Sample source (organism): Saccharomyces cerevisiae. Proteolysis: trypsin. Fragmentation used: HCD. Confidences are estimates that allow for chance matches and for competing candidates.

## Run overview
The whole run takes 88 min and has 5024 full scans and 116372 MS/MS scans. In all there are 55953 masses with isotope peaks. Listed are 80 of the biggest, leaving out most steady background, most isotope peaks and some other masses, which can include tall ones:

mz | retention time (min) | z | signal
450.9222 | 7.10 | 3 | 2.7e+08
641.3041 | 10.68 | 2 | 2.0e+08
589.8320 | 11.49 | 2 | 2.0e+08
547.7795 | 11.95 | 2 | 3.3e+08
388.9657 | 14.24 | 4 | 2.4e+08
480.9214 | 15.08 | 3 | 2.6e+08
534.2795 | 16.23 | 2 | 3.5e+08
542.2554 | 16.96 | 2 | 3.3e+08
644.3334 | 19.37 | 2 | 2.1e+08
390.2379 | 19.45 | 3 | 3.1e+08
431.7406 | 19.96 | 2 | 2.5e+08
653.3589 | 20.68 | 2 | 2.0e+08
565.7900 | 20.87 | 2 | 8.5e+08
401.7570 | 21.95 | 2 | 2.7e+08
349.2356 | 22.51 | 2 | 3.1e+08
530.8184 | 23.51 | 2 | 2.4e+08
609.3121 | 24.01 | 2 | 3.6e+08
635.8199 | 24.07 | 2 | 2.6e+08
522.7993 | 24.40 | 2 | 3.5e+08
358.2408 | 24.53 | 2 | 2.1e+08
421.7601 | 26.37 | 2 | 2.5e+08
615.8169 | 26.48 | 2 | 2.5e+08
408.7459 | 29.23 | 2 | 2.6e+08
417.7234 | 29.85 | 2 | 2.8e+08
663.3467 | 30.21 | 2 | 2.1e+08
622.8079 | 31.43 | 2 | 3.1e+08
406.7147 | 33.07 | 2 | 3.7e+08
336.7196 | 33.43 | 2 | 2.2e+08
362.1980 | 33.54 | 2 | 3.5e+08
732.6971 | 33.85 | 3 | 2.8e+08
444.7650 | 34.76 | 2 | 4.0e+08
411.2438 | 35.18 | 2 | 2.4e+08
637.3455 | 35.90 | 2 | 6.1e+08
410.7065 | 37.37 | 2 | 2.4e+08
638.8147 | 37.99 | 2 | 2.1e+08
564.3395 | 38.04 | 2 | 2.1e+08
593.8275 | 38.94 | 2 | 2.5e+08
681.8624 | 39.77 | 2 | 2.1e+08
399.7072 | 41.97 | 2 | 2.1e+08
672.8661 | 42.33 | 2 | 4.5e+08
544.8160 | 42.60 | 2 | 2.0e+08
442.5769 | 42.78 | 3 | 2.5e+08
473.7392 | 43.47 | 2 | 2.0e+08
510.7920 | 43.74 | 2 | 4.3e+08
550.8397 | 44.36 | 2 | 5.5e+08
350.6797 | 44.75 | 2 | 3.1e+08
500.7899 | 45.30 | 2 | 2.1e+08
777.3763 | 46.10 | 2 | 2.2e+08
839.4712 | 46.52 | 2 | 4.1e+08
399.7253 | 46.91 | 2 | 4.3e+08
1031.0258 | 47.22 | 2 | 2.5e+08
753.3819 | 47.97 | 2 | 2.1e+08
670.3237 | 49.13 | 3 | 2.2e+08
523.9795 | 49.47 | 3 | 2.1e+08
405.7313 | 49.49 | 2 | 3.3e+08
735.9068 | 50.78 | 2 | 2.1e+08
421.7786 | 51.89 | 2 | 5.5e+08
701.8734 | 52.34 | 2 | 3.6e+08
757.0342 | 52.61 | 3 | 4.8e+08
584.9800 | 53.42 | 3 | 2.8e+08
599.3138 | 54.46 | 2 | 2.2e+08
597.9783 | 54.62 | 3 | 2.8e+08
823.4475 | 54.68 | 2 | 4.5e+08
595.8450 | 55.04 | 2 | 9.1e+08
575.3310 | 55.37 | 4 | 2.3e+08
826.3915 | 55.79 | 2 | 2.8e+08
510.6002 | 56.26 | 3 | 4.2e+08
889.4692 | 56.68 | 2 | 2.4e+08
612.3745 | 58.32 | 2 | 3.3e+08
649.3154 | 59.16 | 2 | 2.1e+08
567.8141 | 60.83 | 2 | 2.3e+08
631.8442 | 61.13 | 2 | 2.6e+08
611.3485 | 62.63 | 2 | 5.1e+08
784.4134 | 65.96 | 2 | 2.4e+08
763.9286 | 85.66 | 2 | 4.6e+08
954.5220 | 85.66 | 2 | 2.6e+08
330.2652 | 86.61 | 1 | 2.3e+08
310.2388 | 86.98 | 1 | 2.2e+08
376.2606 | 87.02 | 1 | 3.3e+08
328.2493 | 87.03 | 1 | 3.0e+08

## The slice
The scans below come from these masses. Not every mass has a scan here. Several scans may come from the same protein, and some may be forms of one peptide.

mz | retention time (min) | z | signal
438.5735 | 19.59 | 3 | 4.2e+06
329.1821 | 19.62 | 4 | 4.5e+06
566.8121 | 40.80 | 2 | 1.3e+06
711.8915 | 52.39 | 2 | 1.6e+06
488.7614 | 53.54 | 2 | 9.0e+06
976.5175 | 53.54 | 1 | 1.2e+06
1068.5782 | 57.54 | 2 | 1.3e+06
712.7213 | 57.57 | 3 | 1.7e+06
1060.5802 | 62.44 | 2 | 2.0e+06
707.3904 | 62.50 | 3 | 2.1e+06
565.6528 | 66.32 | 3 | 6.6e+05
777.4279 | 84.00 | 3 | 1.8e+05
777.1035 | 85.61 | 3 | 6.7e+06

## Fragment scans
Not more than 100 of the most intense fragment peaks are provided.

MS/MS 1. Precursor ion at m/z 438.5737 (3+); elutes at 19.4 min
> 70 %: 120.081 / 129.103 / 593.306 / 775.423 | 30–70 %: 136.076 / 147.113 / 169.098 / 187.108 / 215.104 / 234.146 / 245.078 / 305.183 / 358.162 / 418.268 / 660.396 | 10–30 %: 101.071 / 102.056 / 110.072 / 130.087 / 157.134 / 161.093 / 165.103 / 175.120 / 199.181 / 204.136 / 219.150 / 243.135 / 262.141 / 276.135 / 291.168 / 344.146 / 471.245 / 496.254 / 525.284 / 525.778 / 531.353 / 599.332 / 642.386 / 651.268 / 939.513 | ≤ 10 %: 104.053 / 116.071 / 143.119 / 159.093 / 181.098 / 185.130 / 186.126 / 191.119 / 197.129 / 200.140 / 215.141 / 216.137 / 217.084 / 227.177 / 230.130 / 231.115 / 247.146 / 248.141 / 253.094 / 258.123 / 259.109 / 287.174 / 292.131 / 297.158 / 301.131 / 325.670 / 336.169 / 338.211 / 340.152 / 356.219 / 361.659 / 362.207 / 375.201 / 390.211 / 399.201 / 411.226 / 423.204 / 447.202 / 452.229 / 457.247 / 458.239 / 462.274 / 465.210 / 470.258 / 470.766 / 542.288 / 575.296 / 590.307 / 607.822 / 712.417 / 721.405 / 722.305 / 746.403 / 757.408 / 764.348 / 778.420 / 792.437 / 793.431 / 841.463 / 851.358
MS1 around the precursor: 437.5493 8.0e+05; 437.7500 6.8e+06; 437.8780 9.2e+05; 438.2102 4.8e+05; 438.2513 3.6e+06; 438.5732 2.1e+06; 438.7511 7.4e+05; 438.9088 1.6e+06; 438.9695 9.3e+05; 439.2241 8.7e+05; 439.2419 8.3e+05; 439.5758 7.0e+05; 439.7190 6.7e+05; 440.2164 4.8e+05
Possible peptides:
- VFQFAKPPHDK | very high
Peaks accounted for: 101.071 [immonium Q] | 110.072 [immonium H] | 120.081 [immonium F] | 129.103 [y1-H2O] | 130.087 [y1-NH3] | 147.113 [y1] | 219.150 [a2] | 247.146 [b2] | 262.141 [y2] | 297.158 [y5++] | 375.201 [b3] | 399.201 [y3] | 423.204 [internal-FQF] | 447.202 [internal-PPHD] | 470.258 [y8++] | 496.254 [y4] | 525.284 [y9-H2O++] | 525.778 [y9-NH3++] | 575.296 [b5-H2O] | 593.306 [b5] | 607.822 [y10++] | 721.405 [b6] | 792.437 [y7] | 939.513 [y8]
Likely interfering peptide: VDELIASK [z=2] - 215.104 [b2] | 234.146 [y2] | 305.183 [y3] | 344.146 [b3] | 418.268 [y4] | 531.353 [y5] | 660.396 [y6] | 775.423 [y7]

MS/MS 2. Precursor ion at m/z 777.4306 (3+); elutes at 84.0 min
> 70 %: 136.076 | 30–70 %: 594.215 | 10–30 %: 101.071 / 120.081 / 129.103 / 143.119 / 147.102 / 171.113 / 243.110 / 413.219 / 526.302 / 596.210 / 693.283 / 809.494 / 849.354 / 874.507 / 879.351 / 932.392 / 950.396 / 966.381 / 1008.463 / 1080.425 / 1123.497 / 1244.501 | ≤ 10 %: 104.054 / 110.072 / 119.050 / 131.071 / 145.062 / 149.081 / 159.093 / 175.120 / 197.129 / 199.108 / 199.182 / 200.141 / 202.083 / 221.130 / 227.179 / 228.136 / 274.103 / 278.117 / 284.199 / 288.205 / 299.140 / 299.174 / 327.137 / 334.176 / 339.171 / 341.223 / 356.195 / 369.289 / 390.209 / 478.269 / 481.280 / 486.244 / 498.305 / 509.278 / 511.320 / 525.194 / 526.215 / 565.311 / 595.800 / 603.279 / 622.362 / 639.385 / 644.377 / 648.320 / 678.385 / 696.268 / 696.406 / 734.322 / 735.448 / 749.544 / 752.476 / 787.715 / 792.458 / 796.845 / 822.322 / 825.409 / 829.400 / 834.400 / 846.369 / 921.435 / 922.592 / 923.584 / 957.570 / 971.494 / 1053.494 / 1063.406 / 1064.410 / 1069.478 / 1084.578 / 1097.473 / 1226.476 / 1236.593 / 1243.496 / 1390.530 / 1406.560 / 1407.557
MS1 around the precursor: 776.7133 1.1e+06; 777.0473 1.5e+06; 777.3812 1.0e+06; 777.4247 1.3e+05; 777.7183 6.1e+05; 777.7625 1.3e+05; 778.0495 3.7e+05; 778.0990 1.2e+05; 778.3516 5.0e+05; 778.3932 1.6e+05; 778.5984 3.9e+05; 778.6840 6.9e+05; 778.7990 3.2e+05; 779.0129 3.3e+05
Possible peptides:
- TPYPALAN[+0.9840]AALLASTPVLSPSFK | low
Peaks accounted for: 120.081 [immonium F] | 129.103 [y1-H2O] | 136.076 [immonium Y] | 171.113 [a2] | 199.108 [b2] | 334.176 [a3] | 478.269 [y4] | 678.385 [y6] | 829.400 [b8] | 874.507 [y8] | 971.494 [b10] | 1084.578 [b11]

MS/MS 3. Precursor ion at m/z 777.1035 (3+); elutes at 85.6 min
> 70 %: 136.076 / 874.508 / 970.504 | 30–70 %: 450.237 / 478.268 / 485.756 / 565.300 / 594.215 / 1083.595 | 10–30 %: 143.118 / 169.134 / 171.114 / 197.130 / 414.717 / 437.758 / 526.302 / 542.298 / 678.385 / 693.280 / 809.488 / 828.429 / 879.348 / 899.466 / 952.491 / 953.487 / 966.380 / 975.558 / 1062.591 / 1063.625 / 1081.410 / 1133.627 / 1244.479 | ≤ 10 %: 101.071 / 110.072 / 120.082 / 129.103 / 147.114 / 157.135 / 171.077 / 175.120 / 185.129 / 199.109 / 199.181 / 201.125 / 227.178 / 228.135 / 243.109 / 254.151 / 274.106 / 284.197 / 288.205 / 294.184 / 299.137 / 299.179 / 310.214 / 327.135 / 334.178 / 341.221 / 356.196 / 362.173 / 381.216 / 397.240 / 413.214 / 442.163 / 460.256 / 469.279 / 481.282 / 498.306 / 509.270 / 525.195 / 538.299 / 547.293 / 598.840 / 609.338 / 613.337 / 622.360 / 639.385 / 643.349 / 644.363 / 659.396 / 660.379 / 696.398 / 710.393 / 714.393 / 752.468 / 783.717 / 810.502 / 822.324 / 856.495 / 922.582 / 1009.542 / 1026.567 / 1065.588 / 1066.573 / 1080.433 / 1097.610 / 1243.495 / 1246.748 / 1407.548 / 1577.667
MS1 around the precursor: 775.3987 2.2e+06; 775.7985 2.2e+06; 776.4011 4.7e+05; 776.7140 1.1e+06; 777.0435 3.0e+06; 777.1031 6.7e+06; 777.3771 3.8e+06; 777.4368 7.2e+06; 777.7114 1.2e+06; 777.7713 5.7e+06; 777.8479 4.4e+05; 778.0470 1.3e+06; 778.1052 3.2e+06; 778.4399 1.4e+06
Possible peptides:
- TPYPALANAALLASTPVLSPSFK | very high
Peaks accounted for: 120.082 [immonium F] | 129.103 [y1-H2O] | 136.076 [immonium Y] | 147.114 [y1] | 157.135 [internal-AL-CO] | 169.134 [internal-PV-CO] | 171.114 [a2] | 185.129 [internal-AL] | 197.130 [internal-PV] | 199.109 [b2] | 199.181 [internal-LL-CO] | 201.125 [internal-LS] | 227.178 [internal-LL] | 294.184 [y2] | 310.214 [internal-PVL] | 334.178 [a3] | 362.173 [b3] | 381.216 [y3] | 437.758 [y8++] | 460.256 [y4-H2O] | 478.268 [y4] | 538.299 [internal-PALANA] | 542.298 [internal-PYPAL] | 547.293 [y5-H2O] | 565.300 [y5] | 613.337 [internal-PYPALA] | 643.349 [b6] | 660.379 [y6-H2O] | 678.385 [y6] | 714.393 [b7] | 828.429 [b8] | 856.495 [y8-H2O] | 874.508 [y8] | 899.466 [b9] | 952.491 [b10-H2O] | 953.487 [b10-NH3] | 970.504 [b10] | 975.558 [y9] | 1062.591 [y10] | 1065.588 [b11-H2O] | 1083.595 [b11] | 1133.627 [y11]

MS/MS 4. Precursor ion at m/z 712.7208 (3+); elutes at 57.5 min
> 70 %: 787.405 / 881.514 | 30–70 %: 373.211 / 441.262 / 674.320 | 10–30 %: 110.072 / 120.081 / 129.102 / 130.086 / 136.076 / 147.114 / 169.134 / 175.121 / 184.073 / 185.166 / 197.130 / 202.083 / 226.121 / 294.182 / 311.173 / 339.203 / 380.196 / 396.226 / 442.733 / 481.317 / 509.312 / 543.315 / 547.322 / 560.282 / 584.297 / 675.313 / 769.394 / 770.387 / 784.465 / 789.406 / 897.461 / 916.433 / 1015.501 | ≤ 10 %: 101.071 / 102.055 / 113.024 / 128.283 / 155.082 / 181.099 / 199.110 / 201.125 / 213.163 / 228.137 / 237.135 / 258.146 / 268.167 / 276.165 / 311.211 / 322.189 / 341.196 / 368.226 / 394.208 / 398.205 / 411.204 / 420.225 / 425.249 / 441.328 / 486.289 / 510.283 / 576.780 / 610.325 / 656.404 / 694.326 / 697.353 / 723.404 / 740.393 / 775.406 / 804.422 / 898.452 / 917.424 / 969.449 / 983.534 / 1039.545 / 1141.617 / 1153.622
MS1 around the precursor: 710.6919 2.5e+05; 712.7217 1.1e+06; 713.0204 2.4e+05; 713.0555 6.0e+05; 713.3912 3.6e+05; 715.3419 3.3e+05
Possible peptides:
- M[+15.9949]PTTINIPVNSAPGALGLPEK | very high
Peaks accounted for: 102.055 [immonium E] | 129.102 [y1-H2O] | 130.086 [y1-NH3] | 147.114 [y1] | 155.082 [internal-PG] | 169.134 [internal-PV-CO] | 181.099 [b2-CH4SO] | 184.073 [internal-NS-H2O] | 197.130 [internal-PV] | 199.110 [internal-PT] | 202.083 [internal-NS] | 226.121 [internal-APG] | 228.137 [internal-IN] | 258.146 [y2-H2O] | 268.167 [internal-GLP] | 311.173 [internal-PVN] | 339.203 [internal-PGAL] | 373.211 [y3] | 396.226 [internal-PGALG] | 398.205 [internal-PVNS] | 441.262 [y9++] | 486.289 [y4] | 509.312 [internal-PGALGL] | 543.315 [y5] | 560.282 [b5] | 610.325 [b6-CH4SO] | 656.404 [y6] | 674.320 [b6] | 723.404 [y15-NH3++] | 769.394 [b7-H2O] | 770.387 [b7-NH3] | 784.465 [y8] | 787.405 [b7] | 881.514 [y9] | 983.534 [b9] | 1153.622 [y12]

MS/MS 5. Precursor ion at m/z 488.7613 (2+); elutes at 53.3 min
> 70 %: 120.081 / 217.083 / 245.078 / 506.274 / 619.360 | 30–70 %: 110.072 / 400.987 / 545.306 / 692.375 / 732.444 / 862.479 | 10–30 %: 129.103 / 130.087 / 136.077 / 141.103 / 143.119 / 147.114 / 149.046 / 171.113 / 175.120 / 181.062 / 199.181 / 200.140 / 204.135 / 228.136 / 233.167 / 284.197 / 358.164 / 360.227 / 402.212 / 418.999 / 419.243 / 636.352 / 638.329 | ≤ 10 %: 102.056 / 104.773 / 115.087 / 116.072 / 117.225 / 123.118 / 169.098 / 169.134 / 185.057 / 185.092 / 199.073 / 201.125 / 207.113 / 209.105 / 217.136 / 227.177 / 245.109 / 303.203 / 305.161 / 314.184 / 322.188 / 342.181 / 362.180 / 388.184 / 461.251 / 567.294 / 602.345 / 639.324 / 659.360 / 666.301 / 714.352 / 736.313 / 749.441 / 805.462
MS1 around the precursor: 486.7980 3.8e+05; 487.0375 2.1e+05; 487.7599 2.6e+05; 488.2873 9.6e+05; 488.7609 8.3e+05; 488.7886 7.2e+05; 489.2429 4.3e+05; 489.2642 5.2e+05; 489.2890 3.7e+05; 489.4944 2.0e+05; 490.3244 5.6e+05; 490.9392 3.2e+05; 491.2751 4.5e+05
Possible peptides:
- DELLSPFR | very high
Peaks accounted for: 102.056 [immonium E] | 120.081 [immonium F] | 175.120 [y1] | 185.092 [internal-SP] | 199.181 [internal-LL-CO] | 201.125 [internal-LS] | 217.083 [a2] | 227.177 [internal-LL] | 245.078 [b2] | 305.161 [y2-NH3] | 322.188 [y2] | 358.164 [b3] | 402.212 [y3-NH3] | 419.243 [y3] | 506.274 [y4] | 619.360 [y5] | 732.444 [y6]

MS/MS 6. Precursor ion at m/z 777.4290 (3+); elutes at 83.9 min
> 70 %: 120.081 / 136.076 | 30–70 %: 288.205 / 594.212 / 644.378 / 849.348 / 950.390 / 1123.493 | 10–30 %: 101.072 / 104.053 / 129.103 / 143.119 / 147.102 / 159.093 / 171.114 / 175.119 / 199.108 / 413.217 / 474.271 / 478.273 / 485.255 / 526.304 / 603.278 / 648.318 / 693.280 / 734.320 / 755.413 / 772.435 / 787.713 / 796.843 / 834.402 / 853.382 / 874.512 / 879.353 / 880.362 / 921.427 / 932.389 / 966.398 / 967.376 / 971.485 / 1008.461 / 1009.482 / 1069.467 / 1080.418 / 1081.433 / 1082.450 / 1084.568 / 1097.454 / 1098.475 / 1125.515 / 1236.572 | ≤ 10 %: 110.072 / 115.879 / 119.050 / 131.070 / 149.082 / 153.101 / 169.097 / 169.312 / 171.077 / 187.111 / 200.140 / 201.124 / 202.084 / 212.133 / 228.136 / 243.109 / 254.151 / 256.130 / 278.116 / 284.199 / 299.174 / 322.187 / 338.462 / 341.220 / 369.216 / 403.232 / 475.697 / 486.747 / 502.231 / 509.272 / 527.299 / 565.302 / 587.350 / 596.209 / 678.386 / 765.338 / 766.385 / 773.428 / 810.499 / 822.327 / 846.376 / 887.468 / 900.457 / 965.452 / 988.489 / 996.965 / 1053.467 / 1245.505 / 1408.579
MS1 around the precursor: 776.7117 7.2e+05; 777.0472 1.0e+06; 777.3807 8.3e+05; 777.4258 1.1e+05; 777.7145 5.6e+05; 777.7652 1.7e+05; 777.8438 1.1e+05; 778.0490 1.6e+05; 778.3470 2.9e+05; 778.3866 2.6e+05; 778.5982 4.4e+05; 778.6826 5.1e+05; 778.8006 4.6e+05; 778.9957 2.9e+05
Against scan 3, the neutral mass is about 0.98 Da heavier. Recurring here: that scan's b2, y4, y5, y6 and y8. Shifted by that mass: that scan's b9 to 900.457, b10 to 971.485, b11 to 1084.568.
Possible peptides:
- TPYPALAN[+0.9840]AALLASTPVLSPSFK | moderate
Peaks accounted for: 120.081 [immonium F] | 129.103 [y1-H2O] | 136.076 [immonium Y] | 171.114 [a2] | 199.108 [b2] | 478.273 [y4] | 565.302 [y5] | 678.386 [y6] | 874.512 [y8] | 900.457 [b9] | 971.485 [b10] | 1084.568 [b11]

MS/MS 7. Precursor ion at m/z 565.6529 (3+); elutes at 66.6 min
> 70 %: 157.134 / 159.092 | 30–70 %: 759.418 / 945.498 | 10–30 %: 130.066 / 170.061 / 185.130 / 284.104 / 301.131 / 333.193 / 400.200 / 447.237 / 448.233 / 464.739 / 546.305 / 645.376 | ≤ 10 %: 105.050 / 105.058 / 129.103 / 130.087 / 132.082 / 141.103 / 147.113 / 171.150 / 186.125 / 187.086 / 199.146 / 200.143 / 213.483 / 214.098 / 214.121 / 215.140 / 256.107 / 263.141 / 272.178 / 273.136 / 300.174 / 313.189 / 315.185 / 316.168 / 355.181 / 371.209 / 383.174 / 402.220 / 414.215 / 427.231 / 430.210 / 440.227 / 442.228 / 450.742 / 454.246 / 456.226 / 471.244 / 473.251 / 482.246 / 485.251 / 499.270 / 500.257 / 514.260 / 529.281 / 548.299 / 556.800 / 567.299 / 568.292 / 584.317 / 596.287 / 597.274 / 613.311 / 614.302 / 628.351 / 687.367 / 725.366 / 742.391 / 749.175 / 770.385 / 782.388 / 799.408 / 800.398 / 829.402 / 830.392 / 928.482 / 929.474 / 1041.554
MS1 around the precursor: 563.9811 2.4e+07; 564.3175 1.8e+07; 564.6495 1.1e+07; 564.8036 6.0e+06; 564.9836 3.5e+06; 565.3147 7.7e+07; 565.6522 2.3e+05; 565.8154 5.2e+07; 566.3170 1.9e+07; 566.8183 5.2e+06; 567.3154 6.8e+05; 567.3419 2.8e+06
Possible peptides: not identified

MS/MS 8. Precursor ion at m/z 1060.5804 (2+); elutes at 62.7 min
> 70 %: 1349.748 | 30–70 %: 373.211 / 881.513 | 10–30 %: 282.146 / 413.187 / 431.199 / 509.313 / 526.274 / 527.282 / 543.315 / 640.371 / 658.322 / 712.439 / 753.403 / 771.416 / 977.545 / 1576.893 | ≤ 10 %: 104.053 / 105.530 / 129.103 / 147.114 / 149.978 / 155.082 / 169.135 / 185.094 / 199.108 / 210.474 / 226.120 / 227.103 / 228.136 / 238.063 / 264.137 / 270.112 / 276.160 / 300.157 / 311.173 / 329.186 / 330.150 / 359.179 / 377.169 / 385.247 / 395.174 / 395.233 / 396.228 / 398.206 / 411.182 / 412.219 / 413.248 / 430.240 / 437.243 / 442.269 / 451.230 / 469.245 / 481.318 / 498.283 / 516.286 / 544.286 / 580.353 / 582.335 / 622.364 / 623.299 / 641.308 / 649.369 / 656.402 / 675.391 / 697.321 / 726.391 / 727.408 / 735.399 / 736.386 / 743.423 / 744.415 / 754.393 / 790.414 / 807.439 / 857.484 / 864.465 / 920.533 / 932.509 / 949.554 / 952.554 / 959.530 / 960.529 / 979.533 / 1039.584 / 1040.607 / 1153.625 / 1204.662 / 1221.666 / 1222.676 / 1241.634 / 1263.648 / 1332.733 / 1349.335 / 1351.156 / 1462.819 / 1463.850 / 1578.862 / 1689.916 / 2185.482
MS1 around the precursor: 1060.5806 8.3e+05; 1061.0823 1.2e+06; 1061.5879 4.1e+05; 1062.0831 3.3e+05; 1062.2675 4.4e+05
Compared with scan 4, this peptide measures about 15.99 Da lighter. Recurring here: that scan's y1, y3, y5, y6, y9 and y12. Moved by the same mass: that scan's b5 to 544.286, b6 to 658.322, b7 to 771.416.
Possible peptides:
- MPTTINIPVNSAPGALGLPEK | very high
Peaks accounted for: 104.053 [immonium M] | 129.103 [y1-H2O] | 147.114 [y1] | 155.082 [internal-PG] | 199.108 [internal-PT] | 226.120 [internal-APG] | 227.103 [internal-PE] | 228.136 [internal-IN] | 276.160 [y2] | 282.146 [internal-PTT-H2O] | 300.157 [internal-PTT] | 311.173 [internal-PVN] | 329.186 [internal-TIN] | 330.150 [b3] | 373.211 [y3] | 396.228 [internal-PGALG] | 398.206 [internal-PVNS] | 413.187 [b4-H2O] | 431.199 [b4] | 442.269 [internal-TINI] | 469.245 [internal-PVNSA] | 509.313 [internal-PGALGL] | 516.286 [a5] | 526.274 [b5-H2O] | 527.282 [internal-PTTIN] | 543.315 [y5] | 544.286 [b5] | 640.371 [internal-PTTINI] | 641.308 [b6-NH3] | 656.402 [y6] | 658.322 [b6] | 753.403 [b7-H2O] | 754.393 [b7-NH3] | 771.416 [b7] | 881.513 [y9] | 952.554 [y10] | 1039.584 [y11] | 1153.625 [y12] | 1332.733 [y14-NH3] | 1349.748 [y14] | 1462.819 [y15] | 1576.893 [y16]

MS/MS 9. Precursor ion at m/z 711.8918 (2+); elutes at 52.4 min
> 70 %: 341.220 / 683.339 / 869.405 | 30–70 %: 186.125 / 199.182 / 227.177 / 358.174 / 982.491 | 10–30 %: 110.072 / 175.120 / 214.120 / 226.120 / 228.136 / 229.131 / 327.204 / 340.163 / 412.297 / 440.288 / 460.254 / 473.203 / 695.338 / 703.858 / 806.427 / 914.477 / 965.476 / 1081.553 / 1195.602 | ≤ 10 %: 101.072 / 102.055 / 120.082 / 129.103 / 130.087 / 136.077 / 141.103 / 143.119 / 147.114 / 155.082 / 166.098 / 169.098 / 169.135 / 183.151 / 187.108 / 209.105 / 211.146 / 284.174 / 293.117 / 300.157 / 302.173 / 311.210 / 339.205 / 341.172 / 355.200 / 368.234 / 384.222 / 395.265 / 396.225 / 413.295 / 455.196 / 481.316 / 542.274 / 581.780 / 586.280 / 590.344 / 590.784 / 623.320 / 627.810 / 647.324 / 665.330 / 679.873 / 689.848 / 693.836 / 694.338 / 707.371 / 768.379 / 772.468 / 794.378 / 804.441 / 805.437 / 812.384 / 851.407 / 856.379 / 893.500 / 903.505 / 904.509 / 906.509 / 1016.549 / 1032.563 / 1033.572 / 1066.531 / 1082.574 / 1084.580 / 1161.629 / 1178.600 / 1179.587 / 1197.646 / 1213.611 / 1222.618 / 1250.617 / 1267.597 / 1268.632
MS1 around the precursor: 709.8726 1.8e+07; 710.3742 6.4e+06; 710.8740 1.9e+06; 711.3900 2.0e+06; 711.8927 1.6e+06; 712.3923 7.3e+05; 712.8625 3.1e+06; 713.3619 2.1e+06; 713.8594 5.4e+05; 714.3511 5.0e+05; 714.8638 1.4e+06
Possible peptides:
- PGALGLPEKEFHK | low
Peaks accounted for: 102.055 [immonium E] | 110.072 [immonium H] | 120.082 [immonium F] | 129.103 [y1-H2O] | 130.087 [y1-NH3] | 147.114 [y1] | 155.082 [b2] | 226.120 [b3] | 284.174 [y2] | 311.210 [a4] | 339.205 [b4] | 368.234 [a5] | 396.225 [b5] | 542.274 [y4-H2O] | 914.477 [y7] | 1084.580 [y9]

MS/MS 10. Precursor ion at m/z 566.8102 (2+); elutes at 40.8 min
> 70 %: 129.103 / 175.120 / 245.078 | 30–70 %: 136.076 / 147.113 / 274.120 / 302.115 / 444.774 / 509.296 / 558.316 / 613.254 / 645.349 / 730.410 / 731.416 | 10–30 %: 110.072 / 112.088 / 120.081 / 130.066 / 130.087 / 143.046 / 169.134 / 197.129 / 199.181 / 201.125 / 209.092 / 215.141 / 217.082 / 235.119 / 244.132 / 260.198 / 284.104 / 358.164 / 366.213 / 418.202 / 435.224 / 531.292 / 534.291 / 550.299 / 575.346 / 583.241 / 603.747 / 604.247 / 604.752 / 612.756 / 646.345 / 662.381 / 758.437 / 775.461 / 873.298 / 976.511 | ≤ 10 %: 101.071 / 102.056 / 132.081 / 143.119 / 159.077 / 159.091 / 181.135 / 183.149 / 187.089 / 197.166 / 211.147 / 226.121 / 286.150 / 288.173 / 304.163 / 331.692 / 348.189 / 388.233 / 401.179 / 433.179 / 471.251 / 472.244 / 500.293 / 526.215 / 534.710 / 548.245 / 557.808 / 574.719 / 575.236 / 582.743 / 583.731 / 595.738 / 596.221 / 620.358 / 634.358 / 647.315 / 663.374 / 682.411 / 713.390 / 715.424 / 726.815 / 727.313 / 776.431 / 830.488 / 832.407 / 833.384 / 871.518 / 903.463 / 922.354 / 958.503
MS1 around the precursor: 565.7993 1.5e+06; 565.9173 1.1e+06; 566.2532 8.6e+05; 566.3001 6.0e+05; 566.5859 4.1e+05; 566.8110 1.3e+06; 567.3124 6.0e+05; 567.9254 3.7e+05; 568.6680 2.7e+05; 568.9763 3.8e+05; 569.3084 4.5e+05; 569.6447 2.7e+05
Compared with scan 5, this peptide measures about 156.10 Da heavier. Shared peaks include that scan's b2, b3 and y1. Shifted by that mass: scan 5's y3 to 575.346 (y4 here), y4 to 662.381 (y5 here), y5 to 775.461 (y6 here).
Possible peptides:
- DELLSPFRR | very high
Peaks accounted for: 102.056 [immonium E] | 112.088 [immonium R-NH3] | 120.081 [immonium F] | 175.120 [y1] | 217.082 [a2] | 245.078 [b2] | 288.173 [y4++] | 331.692 [y5++] | 358.164 [b3] | 388.233 [y6++] | 444.774 [y7++] | 471.251 [b4] | 500.293 [y8-H2O++] | 509.296 [y8++] | 557.808 [precursor-H2O++] | 558.316 [y4-NH3] | 575.346 [y4] | 645.349 [y5-NH3] | 662.381 [y5] | 758.437 [y6-NH3] | 775.461 [y6] | 871.518 [y7-NH3] | 958.503 [b8]
Likely interfering peptide: DWVPVVSNSK [z=2] - 147.113 [y1] | 302.115 [b2] | 348.189 [y3] | 435.224 [y4] | 534.291 [y5] | 730.410 [y7]

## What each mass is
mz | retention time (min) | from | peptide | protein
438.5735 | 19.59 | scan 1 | VFQFAKPPHDK | RDL2
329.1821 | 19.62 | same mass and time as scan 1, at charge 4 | VFQFAKPPHDK | RDL2
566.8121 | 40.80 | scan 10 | DELLSPFRR | AIM19
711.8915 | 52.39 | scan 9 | PGALGLPEKEFHK (only a guess) | RDL2, if the peptide is right
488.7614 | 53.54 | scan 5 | DELLSPFR | AIM19
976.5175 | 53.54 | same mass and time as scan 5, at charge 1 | DELLSPFR | AIM19
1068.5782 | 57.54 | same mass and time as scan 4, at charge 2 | M[+15.9949]PTTINIPVNSAPGALGLPEK | RDL2
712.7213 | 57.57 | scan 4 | M[+15.9949]PTTINIPVNSAPGALGLPEK | RDL2
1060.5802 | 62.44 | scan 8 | MPTTINIPVNSAPGALGLPEK | RDL2
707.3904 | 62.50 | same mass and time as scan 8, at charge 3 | MPTTINIPVNSAPGALGLPEK | RDL2
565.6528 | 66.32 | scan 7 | unlabelled | -
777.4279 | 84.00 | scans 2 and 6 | TPYPALAN[+0.9840]AALLASTPVLSPSFK (uncertain) | AIM19, if the peptide is right
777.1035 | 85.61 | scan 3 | TPYPALANAALLASTPVLSPSFK | AIM19

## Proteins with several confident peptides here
- Scans 1, 4 and 8: 2 peptides of Thiosulfate sulfurtransferase RDL2, mitochondrial (RDL2, Q08742). These scans cover residues 65-85 and 90-100 of its 149 residues. Scan 9 may belong here too.
- Scans 3, 5 and 10: 3 peptides of Altered inheritance of mitochondria protein 19, mitochondrial (AIM19, P40502). These scans cover residues 12-20 and 27-49 of its 157 residues. Scans 2 and 6 may belong here too.